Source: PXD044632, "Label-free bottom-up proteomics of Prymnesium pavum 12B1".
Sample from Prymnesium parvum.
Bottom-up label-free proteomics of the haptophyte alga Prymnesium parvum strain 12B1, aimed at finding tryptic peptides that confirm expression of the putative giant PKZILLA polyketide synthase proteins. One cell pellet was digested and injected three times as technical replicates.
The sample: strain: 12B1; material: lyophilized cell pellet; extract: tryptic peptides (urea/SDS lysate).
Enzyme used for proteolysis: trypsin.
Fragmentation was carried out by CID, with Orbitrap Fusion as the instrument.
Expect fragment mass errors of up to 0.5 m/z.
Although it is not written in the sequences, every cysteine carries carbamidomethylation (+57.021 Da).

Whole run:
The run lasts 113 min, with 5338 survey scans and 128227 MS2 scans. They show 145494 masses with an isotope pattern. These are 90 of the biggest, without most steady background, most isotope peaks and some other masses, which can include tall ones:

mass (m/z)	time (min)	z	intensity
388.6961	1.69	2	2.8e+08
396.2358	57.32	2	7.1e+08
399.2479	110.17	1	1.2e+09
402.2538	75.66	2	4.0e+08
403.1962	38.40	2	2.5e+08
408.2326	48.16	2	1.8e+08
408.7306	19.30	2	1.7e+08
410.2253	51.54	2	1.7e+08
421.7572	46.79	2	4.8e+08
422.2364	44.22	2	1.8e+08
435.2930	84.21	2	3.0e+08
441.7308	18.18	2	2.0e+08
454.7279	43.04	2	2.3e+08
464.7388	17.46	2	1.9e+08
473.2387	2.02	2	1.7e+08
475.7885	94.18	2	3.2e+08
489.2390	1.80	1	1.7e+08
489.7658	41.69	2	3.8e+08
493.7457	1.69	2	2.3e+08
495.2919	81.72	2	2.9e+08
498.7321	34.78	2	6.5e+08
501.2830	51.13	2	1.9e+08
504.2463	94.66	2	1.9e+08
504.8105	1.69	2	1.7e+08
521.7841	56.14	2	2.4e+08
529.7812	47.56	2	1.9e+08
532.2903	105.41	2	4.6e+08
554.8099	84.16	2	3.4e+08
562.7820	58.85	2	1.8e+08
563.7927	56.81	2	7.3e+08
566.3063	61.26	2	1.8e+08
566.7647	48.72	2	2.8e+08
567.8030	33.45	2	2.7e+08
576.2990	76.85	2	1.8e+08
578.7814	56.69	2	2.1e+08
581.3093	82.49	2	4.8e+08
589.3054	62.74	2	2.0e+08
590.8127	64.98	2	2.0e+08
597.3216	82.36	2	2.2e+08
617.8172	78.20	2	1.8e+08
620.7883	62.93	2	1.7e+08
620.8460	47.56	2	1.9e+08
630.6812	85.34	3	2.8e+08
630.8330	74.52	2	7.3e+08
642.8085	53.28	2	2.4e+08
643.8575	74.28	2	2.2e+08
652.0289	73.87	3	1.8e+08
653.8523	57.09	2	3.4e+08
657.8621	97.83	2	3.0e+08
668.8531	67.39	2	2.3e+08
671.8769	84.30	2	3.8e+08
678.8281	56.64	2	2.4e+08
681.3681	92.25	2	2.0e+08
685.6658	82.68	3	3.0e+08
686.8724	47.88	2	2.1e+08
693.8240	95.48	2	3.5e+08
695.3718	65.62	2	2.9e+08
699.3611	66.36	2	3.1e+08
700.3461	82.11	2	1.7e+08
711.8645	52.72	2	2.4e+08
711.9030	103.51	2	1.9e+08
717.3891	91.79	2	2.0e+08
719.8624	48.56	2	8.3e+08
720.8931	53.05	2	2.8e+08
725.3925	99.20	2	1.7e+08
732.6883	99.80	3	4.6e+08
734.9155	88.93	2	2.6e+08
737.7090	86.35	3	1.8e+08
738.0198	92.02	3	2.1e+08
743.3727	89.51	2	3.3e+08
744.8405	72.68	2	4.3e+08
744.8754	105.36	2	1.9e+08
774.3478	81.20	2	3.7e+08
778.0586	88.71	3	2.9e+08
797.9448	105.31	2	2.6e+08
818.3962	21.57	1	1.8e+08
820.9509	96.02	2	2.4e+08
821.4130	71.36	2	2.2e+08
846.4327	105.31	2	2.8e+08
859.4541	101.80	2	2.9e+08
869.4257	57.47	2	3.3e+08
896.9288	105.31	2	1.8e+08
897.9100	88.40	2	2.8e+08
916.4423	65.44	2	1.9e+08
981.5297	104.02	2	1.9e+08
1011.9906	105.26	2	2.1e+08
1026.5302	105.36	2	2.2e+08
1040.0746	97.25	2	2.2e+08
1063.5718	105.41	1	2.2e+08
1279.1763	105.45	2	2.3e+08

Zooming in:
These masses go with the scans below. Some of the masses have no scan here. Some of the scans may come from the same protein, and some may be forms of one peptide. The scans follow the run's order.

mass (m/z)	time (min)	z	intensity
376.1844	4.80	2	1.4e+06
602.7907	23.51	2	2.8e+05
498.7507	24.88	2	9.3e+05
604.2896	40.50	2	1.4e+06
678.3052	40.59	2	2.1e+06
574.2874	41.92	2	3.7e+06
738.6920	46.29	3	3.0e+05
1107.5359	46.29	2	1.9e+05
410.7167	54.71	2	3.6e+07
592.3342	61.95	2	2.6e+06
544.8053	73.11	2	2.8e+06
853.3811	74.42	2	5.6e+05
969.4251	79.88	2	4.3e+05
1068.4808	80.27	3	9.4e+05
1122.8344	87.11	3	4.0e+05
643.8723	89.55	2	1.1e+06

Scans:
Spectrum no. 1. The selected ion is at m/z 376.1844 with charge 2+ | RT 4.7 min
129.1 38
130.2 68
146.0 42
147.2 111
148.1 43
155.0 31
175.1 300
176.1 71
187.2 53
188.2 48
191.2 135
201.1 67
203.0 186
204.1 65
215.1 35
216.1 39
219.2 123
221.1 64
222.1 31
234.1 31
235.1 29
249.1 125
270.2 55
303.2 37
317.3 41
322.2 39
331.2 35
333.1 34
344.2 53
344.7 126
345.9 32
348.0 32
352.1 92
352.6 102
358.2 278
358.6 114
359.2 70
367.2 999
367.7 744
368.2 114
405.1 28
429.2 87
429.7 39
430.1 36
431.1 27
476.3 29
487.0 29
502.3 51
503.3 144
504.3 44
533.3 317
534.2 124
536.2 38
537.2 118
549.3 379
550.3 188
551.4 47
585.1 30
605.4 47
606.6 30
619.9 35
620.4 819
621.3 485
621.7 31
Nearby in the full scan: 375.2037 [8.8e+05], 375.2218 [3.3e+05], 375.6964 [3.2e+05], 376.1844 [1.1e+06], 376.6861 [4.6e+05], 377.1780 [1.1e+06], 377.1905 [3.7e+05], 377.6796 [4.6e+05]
Best match: unassigned

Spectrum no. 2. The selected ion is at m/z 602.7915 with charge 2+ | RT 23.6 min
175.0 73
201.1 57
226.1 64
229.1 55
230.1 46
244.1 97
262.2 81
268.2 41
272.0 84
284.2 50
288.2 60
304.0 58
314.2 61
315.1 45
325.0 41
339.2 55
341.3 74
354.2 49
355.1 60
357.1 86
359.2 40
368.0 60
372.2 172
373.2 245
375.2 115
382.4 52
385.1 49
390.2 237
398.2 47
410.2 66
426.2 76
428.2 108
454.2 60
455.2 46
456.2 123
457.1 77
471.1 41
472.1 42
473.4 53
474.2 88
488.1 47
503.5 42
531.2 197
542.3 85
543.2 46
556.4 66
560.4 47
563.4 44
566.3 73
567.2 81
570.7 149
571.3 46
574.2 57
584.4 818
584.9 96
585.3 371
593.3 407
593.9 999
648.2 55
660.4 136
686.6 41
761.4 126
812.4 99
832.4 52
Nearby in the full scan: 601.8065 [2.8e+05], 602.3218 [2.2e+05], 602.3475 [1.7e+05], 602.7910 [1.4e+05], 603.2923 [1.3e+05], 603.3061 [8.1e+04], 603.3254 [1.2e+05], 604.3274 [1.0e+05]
Best match: ETAAATEGVAER - secure, 99%
Assignments: precursor-H2O²⁺ = 593.9; b4 = 373.2; y5 = 531.2; y7-H2O²⁺ = 372.2; y6 = 660.4; y7 = 761.4; y4-H2O = 456.2; y3 = 375.2; b9-H2O = 812.4; y4 = 474.2; b5-H2O = 426.2; y1 = 175.0; b4-H2O = 355.1; y8 = 832.4; b3-H2O = 284.2

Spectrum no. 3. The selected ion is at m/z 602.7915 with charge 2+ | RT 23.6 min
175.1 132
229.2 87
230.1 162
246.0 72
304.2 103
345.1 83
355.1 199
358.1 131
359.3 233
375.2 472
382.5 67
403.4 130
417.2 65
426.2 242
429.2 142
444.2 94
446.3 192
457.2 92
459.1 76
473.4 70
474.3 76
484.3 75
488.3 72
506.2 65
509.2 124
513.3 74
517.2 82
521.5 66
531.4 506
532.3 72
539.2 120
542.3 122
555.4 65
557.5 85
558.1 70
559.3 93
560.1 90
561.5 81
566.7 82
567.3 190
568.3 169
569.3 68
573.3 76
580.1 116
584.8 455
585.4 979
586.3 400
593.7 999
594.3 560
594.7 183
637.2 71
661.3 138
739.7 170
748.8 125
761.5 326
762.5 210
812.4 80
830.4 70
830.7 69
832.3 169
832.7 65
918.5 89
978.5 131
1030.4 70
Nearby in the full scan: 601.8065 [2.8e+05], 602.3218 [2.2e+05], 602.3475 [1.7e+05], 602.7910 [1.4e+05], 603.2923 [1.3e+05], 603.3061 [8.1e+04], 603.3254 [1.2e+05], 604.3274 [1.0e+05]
Same precursor as scan 2 and at about the same time. Recurring here: that scan's y1, y3, y4, y5, y7 and y8.
Best match: ETAAATEGVAER - secure, 99%
Assignments: precursor-H2O²⁺ = 593.7; y5 = 531.4; y3 = 375.2; y7 = 761.5; b5-H2O = 426.2; y7 iso1 = 762.5; b4-H2O = 355.1; y8 = 832.3; y1 = 175.1; y3-NH3 = 358.1; y2 = 304.2; b5 = 444.2; y4-NH3 = 457.2; a4 = 345.1; b9-H2O = 812.4; y4 = 474.3; y5-H2O = 513.3; y5 iso1 = 532.3; b11 = 1030.4; b9 = 830.4

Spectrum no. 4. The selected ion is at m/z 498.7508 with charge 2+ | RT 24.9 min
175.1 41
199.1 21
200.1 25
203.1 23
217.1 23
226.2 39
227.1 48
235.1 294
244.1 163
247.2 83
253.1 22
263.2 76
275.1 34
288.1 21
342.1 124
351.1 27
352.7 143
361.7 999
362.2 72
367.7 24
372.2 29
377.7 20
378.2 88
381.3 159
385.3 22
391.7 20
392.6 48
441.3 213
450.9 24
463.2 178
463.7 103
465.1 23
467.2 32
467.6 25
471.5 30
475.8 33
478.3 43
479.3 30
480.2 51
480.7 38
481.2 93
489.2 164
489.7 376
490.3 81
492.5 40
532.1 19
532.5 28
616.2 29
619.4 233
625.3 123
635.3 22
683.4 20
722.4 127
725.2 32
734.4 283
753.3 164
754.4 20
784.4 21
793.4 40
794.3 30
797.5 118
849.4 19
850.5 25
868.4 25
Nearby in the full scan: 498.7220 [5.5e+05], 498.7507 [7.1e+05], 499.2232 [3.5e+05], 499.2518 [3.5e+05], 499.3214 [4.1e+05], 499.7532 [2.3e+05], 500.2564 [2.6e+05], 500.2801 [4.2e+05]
Best match: DFDSGISKK - secure, 99%
Assignments: precursor-H2O²⁺ = 489.7; a2 = 235.1; y7 = 734.4; y6 = 619.4; y8²⁺ = 441.3; b7 = 722.4; b3 = 378.2; b2 = 263.2; y3 = 362.2; b8 = 850.5; y7²⁺ = 367.7; b4 = 465.1; b6 = 635.3

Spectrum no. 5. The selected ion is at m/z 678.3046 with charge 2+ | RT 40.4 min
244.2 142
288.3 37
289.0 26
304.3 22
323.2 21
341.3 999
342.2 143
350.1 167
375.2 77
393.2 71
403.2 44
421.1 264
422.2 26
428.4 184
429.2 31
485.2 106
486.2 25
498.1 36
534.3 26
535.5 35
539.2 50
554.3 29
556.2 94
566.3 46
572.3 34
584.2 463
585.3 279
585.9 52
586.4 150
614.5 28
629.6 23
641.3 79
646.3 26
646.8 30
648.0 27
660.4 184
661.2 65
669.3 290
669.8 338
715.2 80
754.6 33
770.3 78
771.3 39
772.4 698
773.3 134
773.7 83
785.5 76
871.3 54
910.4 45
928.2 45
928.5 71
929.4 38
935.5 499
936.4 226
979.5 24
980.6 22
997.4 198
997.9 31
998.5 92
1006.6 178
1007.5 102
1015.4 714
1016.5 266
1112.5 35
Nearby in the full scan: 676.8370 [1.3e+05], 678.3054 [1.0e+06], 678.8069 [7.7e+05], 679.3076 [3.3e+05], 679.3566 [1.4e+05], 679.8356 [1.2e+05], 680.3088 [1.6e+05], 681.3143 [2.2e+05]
Best match: ADYAYGETGSPPK - secure, 99%
Assignments: y3 = 341.3; b10 = 1015.4; y8 = 772.4; y9 = 935.5; b5 = 584.2; precursor-H2O²⁺ = 669.8; b10 iso1 = 1016.5; b4 = 421.1; y9 iso1 = 936.4; b10-H2O = 997.4; y4 = 428.4; y10 = 1006.6; b3 = 350.1; y2 = 244.2; y8 iso1 = 773.3; y5 = 485.2; y10 iso1 = 1007.5; a5 = 556.2; b6 = 641.3; b7 = 770.3; a4 = 393.2; b8 = 871.3; b5-H2O = 566.3; b9-H2O = 910.4; b4-H2O = 403.2; b7 iso1 = 771.3; b11 = 1112.5; y4 iso1 = 429.2; b4 iso1 = 422.2; y5 iso1 = 486.2; y3-H2O = 323.2

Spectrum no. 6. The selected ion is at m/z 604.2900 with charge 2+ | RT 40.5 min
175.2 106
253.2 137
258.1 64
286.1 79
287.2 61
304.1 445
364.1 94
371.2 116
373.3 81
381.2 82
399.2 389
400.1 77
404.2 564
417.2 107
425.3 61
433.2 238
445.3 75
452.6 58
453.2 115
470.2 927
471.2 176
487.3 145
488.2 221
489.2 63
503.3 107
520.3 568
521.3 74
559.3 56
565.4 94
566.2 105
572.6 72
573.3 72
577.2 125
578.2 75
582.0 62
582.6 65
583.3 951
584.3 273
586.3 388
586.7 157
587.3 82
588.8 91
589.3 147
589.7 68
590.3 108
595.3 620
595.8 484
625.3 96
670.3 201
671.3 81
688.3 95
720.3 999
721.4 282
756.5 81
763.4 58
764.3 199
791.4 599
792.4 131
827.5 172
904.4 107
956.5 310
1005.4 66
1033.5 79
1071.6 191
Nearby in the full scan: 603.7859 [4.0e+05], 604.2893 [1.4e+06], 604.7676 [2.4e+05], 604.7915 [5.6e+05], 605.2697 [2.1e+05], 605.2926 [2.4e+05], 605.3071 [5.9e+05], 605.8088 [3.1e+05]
Best match: ESSLALSSEER - secure, 99%
Assignments: y6 = 720.3; b6-H2O = 583.3; b5-H2O = 470.2; precursor-H2O²⁺ = 595.3; y7 = 791.4; y4 = 520.3; y2 or b3 = 304.1; b4-H2O = 399.2; y6 iso1 = 721.4; b6-H2O iso1 = 584.3; y3 = 433.2; b5 = 488.2; b7-H2O = 670.3; b5-H2O iso1 = 471.2; y5-H2O = 589.3; y7 iso1 = 792.4; b4 = 417.2; b9 or y8 = 904.4; y4-NH3 = 503.3; y1 = 175.2; b7 = 688.3; b7-H2O iso1 = 671.3; b10 = 1033.5; y4 iso1 = 521.3; a6 = 573.3; a10 = 1005.4; b5 iso1 = 489.2

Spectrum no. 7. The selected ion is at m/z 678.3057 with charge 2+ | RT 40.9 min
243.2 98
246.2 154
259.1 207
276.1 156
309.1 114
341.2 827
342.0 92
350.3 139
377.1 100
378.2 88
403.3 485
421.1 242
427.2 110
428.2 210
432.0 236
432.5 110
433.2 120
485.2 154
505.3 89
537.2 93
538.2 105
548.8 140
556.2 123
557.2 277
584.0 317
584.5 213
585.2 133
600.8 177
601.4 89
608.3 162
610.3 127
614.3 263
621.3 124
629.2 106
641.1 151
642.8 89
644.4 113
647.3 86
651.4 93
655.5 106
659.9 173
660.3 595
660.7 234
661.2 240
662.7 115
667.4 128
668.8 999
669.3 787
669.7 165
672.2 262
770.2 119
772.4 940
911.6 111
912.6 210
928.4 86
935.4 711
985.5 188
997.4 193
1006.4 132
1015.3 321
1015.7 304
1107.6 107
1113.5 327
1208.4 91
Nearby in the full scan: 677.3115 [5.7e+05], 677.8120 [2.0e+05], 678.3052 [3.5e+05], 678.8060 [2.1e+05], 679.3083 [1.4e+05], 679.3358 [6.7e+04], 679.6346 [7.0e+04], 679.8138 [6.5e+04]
Same precursor as scan 5. The peaks in common include that scan's b7, b10, y3, y4, y5, y8, y9 and y10.
Best match: ADYAYGETGSPPK - secure, 99%
Assignments: y8 = 772.4; y3 = 341.2; precursor-H2O²⁺ = 669.3; y9 = 935.4; b10 = 1015.3; b4 = 421.1; y4 = 428.2; b10-H2O = 997.4; y5 = 485.2; b6 = 641.1; b3 = 350.3; y10 = 1006.4; a5 = 556.2; b7 = 770.2; y12²⁺ = 642.8; b9 = 928.4

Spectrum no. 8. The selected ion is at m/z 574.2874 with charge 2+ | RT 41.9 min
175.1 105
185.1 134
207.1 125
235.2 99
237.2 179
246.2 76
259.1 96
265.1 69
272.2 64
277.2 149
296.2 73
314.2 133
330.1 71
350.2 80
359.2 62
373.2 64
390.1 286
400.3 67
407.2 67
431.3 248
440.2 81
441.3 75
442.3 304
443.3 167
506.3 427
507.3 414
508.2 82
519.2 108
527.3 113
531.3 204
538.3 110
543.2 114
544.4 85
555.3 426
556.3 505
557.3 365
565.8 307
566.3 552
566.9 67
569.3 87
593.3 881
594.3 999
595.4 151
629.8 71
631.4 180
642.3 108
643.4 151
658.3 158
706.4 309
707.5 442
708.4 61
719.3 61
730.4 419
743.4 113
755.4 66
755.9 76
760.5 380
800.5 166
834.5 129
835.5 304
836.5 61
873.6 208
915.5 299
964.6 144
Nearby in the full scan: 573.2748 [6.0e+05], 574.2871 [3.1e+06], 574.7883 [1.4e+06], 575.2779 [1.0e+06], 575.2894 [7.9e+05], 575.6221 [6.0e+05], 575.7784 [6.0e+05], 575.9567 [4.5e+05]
Best match: SPEQISPYAR - secure, 99%
Assignments: y5 = 593.3; y4 = 506.3; b5 = 555.3; y6 = 706.4; b4 = 442.3; b2 = 185.1; b3 = 314.2; y7 = 834.5; a5 = 527.3; b5-NH3 = 538.3; b6 = 642.3; y1 = 175.1; y2 = 246.2; b3-H2O = 296.2

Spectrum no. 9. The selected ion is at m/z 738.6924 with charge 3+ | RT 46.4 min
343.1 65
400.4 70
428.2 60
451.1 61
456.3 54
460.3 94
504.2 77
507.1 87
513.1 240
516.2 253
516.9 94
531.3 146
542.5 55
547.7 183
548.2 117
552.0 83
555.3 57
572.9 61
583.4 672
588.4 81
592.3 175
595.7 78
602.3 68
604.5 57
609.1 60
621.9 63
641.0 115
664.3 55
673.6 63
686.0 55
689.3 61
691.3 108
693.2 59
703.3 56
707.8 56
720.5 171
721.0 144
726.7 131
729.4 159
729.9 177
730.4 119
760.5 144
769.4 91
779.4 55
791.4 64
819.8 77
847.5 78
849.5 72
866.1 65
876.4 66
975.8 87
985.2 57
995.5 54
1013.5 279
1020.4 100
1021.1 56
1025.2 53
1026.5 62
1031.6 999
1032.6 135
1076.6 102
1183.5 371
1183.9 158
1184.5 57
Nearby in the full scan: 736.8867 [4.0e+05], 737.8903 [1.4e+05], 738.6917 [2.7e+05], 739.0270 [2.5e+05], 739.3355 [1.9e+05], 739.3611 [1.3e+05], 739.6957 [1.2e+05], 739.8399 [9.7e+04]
Best match: QLAEQAQQQSAPSSGTAADVAR - secure, 99%
Assignments: y11 = 1031.6; b11-H2O²⁺ = 583.4; b11 = 1183.5; y11²⁺ = 516.2; b11²⁺ = 592.3; y5 = 531.3; y8 = 760.5; y11 iso1 = 1032.6; b12²⁺ = 641.0; b21²⁺ = 1020.4; y4 = 460.3; b7 = 769.4; y12²⁺ = 552.0; y9 = 847.5; y6 = 602.3; b20²⁺ = 985.2; y7 = 703.3

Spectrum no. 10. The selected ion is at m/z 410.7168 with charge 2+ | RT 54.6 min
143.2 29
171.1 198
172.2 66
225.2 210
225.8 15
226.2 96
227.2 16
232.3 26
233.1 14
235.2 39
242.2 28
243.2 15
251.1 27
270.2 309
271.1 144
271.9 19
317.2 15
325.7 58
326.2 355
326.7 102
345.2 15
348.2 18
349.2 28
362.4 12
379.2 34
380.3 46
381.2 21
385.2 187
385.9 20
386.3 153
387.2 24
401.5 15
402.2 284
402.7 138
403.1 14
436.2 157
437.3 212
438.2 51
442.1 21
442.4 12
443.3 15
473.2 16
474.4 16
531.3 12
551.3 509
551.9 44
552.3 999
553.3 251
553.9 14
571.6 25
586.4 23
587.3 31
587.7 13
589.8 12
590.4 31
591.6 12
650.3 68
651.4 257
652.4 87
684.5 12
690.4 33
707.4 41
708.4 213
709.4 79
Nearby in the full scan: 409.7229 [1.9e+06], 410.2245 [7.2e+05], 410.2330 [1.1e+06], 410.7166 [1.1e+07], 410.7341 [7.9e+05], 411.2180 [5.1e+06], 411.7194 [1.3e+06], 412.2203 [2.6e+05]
Best match: no confident match

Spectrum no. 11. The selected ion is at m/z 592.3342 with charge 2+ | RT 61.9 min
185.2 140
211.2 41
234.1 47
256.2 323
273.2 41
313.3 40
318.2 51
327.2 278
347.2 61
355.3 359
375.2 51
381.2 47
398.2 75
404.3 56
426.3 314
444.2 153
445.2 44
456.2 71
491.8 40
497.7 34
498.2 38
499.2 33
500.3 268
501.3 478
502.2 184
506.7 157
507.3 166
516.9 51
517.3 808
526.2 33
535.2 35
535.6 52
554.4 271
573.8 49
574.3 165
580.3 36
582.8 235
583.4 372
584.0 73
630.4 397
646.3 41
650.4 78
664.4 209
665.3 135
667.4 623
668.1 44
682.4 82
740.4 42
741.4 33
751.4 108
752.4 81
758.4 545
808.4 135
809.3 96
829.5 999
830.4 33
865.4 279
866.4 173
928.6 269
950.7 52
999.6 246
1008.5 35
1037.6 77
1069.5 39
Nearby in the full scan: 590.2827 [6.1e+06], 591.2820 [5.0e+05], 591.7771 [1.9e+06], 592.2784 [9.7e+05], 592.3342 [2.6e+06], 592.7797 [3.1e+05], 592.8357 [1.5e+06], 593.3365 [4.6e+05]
Best match: ALAVAQLPDASK - secure, 99%
Assignments: y8 = 829.5; y5 = 517.3; b7 = 667.4; y7 = 758.4; y6 = 630.4; precursor-H2O²⁺ = 583.4; b4 = 355.3; b3 = 256.2; b5 = 426.3; a4 = 327.2; b6 = 554.4; y9 = 928.6; y5-NH3 or y10²⁺ = 500.3; y10 = 999.6; b2 = 185.2; b7-NH3 = 650.4; b11 = 1037.6; a5 = 398.2; b10 = 950.7; y2 = 234.1; y7-H2O = 740.4; y8 iso1 = 830.4

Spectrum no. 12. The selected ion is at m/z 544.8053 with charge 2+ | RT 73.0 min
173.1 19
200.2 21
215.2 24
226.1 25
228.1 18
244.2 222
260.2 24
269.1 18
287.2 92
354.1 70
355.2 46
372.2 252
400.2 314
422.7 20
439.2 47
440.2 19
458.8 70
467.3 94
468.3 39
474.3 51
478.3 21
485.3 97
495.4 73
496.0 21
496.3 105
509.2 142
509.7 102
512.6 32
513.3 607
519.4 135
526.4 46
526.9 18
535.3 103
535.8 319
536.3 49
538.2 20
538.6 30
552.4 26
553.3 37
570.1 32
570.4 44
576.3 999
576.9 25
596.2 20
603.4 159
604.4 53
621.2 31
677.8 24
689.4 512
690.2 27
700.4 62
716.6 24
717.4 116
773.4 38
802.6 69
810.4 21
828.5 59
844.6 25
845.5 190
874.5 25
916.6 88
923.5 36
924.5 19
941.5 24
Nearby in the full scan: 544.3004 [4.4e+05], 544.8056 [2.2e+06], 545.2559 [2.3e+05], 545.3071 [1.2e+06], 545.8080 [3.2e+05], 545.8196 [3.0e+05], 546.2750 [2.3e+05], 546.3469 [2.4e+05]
Best match: ATNLLGFQPK - secure, 99%
Assignments: y5 = 576.3; b5 = 513.3; y6 = 689.4; precursor-H2O²⁺ = 535.8; b4 = 400.2; y3 = 372.2; y2 = 244.2; b8 = 845.5; y9²⁺ = 509.2; y4 = 519.4; b7 = 717.4; b5-NH3 = 496.3; a5 = 485.3; b3 = 287.2; y8 = 916.6; b5-H2O = 495.4; y8²⁺ = 458.8; y7 = 802.6; b7-NH3 = 700.4; b8-NH3 = 828.5; b6 = 570.4; b6-NH3 = 553.3; y6 iso1 = 690.2; b6-H2O = 552.4; b2 = 173.1; b3-H2O = 269.1

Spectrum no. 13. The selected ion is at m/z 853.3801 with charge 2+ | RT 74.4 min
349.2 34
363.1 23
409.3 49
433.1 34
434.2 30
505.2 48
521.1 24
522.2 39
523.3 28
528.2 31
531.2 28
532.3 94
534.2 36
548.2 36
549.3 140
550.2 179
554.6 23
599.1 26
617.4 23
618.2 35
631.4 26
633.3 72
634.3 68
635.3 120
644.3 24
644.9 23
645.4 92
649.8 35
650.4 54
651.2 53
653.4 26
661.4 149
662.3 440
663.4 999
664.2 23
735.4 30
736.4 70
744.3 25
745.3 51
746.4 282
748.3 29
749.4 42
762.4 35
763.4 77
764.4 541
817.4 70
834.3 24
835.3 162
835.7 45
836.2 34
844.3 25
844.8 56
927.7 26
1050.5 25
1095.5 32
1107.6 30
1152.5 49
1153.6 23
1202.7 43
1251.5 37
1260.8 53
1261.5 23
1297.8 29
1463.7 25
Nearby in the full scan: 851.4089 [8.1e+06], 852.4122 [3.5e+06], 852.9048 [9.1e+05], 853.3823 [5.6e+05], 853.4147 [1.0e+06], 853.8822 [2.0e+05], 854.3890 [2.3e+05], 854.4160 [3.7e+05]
Best match: APDEDANEENVISFR - probable, 90%
Assignments: y3 = 409.3; y4-NH3 = 505.2; y4 = 522.2; b5 = 528.2; y6 = 735.4; y9 = 1107.6; b12 = 1297.8; b6 = 599.1

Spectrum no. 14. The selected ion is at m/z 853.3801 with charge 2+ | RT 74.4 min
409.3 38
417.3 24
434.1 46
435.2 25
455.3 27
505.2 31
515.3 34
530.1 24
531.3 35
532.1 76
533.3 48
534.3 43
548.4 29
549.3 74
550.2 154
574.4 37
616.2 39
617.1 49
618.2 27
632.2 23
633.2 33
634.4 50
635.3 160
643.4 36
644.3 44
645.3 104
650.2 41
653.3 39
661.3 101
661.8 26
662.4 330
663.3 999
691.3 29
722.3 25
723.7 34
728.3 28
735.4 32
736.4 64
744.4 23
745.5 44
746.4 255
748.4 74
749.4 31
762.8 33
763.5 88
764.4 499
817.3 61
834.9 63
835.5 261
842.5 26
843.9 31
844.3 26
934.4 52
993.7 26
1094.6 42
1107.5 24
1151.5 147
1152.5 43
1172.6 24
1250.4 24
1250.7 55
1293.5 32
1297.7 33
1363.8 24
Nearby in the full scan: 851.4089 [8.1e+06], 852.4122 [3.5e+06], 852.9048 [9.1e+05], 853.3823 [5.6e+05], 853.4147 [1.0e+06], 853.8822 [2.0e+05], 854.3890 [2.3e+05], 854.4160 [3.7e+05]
The same precursor as scan 13 and at about the same time. Recurring here: scan 13's b12, y3, y6 and y9.
Best match: APDEDANEENVISFR - probable, 90%
Assignments: y3 = 409.3; b12 = 1297.7; y11 = 1293.5; y6 = 735.4; y4-NH3 = 505.2; b8 = 842.5; y9 = 1107.5

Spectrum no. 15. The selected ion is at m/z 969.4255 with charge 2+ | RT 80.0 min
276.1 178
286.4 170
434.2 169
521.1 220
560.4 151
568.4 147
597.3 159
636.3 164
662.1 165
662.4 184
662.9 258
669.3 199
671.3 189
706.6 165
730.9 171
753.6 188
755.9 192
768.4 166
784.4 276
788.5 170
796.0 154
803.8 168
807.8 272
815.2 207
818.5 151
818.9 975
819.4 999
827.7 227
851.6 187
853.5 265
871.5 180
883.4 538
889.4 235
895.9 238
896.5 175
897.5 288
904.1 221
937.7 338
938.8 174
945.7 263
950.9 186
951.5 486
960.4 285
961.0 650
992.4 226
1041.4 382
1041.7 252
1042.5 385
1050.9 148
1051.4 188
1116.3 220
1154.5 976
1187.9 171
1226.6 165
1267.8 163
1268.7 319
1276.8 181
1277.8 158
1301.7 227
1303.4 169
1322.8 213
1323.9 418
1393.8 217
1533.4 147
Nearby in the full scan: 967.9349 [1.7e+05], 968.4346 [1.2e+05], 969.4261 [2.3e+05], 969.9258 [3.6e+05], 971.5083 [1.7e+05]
Best match: WDPSGQLLASCSDDSTAK - probable, 90%
Assignments: y16²⁺ = 819.4; y11 = 1154.5; y8 = 883.4; b9-NH3 = 951.5; y10 = 1041.4; b8 = 897.5; precursor-H2O²⁺ = 960.4; b7 = 784.4; y5 or y10²⁺ = 521.1; b6 = 671.3; y6 = 636.3; y12 = 1267.8

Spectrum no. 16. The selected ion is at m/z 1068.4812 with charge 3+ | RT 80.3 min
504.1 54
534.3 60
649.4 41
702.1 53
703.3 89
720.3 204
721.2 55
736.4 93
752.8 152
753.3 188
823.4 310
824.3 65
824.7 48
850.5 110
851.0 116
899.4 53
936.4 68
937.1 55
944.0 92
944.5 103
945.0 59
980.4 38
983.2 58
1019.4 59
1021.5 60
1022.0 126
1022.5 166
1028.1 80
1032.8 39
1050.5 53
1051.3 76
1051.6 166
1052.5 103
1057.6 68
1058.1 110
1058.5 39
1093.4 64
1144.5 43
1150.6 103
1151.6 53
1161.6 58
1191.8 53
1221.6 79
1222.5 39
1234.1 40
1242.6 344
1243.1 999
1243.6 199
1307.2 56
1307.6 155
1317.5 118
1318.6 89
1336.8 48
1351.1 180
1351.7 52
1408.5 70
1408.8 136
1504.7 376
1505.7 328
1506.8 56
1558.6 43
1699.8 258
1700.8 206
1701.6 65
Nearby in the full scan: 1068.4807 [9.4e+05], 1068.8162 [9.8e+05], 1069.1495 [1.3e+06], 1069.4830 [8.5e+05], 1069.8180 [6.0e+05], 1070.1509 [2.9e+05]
Best match: AADMDSEPTTAARPEGVPADAVDISSDGGLCK - secure, 99%
Assignments: y25²⁺ = 1243.1; y15 = 1504.7; y15 iso1 = 1505.7; y8 = 823.4; b17 = 1699.8; b17 iso1 = 1700.8; b7 = 720.3; y27²⁺ = 1351.1; y10 = 1051.6; y15²⁺ = 752.8; y20²⁺ = 1022.0; b13 = 1317.5; b17²⁺ = 850.5; y11 = 1150.6; y10 iso1 = 1052.5; y7 = 736.4; y19²⁺ = 944.0; y12 = 1221.6; y28²⁺ = 1408.5; y21²⁺ = 1057.6; y9 = 936.4; y8 iso1 = 824.3; y5 = 534.3; b10 = 1019.4; b12 = 1161.6; y26²⁺ = 1307.2; b7 iso1 = 721.2; b5 = 504.1; y11 iso1 = 1151.6; b18²⁺ = 899.4; y13 = 1336.8; y6 = 649.4; y12 iso1 = 1222.5

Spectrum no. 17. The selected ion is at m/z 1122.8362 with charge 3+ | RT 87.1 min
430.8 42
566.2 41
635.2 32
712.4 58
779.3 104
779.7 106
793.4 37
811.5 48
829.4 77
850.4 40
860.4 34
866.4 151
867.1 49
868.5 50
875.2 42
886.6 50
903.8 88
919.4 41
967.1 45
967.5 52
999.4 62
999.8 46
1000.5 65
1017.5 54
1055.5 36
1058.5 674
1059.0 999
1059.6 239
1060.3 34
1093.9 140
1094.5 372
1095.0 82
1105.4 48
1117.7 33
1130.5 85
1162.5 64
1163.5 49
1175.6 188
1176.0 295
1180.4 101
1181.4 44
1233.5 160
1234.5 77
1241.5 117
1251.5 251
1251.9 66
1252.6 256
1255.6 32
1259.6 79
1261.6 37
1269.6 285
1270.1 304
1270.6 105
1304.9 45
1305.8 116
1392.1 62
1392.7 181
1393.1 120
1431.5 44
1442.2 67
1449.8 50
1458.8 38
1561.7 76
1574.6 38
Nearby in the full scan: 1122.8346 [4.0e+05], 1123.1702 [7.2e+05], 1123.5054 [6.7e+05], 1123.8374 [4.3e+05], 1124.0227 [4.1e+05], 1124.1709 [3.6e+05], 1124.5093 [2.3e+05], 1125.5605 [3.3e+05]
Best match: SYAYVSSAGMYAPPSDAIIGETCDCKPTAQR - probable, 90%
Assignments: y19²⁺ = 1058.5; y20²⁺ = 1094.5; y21²⁺ = 1176.0; y23²⁺ = 1269.6; b12 = 1251.5; b12-H2O = 1233.5; y22²⁺ = 1241.5; b11 = 1180.4; b12-H2O iso1 = 1234.5; b8 = 829.4; b11-H2O = 1162.5; b10-H2O = 999.4; y26²⁺ = 1392.1; b10 = 1017.5; b9-H2O = 868.5; b9 = 886.6; b11-H2O iso1 = 1163.5; b8-H2O = 811.5; b11 iso1 = 1181.4; y7²⁺ = 430.8; b5-H2O = 566.2

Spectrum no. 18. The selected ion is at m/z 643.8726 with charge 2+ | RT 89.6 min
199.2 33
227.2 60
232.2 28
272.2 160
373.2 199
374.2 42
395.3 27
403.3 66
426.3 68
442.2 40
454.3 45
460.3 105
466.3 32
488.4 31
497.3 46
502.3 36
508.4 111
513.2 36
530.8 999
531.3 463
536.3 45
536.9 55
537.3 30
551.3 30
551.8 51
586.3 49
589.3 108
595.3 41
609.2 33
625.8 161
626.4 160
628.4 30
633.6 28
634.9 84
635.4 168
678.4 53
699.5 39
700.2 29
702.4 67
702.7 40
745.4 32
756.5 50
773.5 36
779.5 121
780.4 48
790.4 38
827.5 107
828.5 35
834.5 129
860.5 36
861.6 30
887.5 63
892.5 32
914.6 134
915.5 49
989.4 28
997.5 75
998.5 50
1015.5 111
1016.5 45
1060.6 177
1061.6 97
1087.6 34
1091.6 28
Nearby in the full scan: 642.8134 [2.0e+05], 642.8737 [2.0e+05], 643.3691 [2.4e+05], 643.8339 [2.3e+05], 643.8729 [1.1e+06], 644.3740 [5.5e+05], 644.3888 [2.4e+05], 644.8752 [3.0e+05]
Best match: LLPAITFASTPR - secure, 99%
Assignments: y10²⁺ = 530.8; y5 = 531.3; y3 = 373.2; y10 = 1060.6; y2 = 272.2; b9 = 914.6; y7 = 779.5; b5 = 508.4; b10 = 1015.5; b8 = 827.5; y4 = 460.3; y10 iso1 = 1061.6; precursor-H2O²⁺ = 634.9; b10-H2O = 997.5; b2 = 227.2; y6 = 678.4; b7 = 756.5; b10-H2O iso1 = 998.5; b9 iso1 = 915.5; y7 iso1 = 780.4; b10 iso1 = 1016.5; y3 iso1 = 374.2; y4-H2O = 442.2; y5-H2O = 513.2; b8 iso1 = 828.5; a2 = 199.2; y8 = 892.5; b4 = 395.3

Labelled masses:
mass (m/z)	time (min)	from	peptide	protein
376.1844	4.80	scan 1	unknown	-
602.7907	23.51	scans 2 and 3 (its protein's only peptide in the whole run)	ETAAATEGVAER	nicotinamidase (A0AB34IUE4) (rests on one peptide)
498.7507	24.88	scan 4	DFDSGISKK	NAD-dependent epimerase/dehydratase domain-containing protein (A0AB34IJV8)
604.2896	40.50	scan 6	ESSLALSSEER	Uncharacterized protein (A0AB34K3J9)
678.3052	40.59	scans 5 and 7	ADYAYGETGSPPK	peptidylprolyl isomerase (A0AB34JN01)
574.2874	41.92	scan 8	SPEQISPYAR	NAD-dependent epimerase/dehydratase domain-containing protein (A0AB34IJV8)
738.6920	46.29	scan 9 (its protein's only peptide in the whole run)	QLAEQAQQQSAPSSGTAADVAR	Kinesin light chain (A0AB34JBZ3) (rests on one peptide)
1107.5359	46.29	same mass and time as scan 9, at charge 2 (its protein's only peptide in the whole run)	QLAEQAQQQSAPSSGTAADVAR	Kinesin light chain (A0AB34JBZ3) (rests on one peptide)
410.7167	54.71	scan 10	unknown	-
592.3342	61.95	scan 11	ALAVAQLPDASK	peptidylprolyl isomerase (A0AB34JN01)
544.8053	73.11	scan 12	ATNLLGFQPK	NAD-dependent epimerase/dehydratase domain-containing protein (A0AB34IJV8)
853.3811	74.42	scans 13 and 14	APDEDANEENVISFR	DNA-directed RNA polymerases I and III subunit RPAC1 (A0AB34JA30)
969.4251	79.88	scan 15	WDPSGQLLASCSDDSTAK	Uncharacterized protein (A0AB34K3J9)
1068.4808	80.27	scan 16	AADMDSEPTTAARPEGVPADAVDISSDGGLCK	peptidylprolyl isomerase (A0AB34JN01)
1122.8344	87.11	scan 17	SYAYVSSAGMYAPPSDAIIGETCDCKPTAQR	NAD-dependent epimerase/dehydratase domain-containing protein (A0AB34IJV8)
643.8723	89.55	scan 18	LLPAITFASTPR	DNA-directed RNA polymerases I and III subunit RPAC1 (A0AB34JA30)

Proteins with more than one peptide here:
- Scans 4, 8, 12 and 17: 4 peptides of NAD-dependent epimerase/dehydratase domain-containing protein (AB1Y20_012869, A0AB34IJV8). These scans cover residues 119-128, 137-167, 281-289 and 306-315 of its 353 residues.
- Scans 5, 7, 11 and 16: 3 peptides of peptidylprolyl isomerase (AB1Y20_017567, A0AB34JN01). These scans cover residues 2-33, 109-121 and 232-243 of its 457 residues.
- Scans 6 and 15: 2 peptides of Uncharacterized protein (AB1Y20_009168, A0AB34K3J9). These scans cover residues 103-113 and 342-359 of its 499 residues.
- Scans 13, 14 and 18: 2 peptides of DNA-directed RNA polymerases I and III subunit RPAC1 (AB1Y20_001886, A0AB34JA30). These scans cover residues 137-151 and 242-253 of its 365 residues.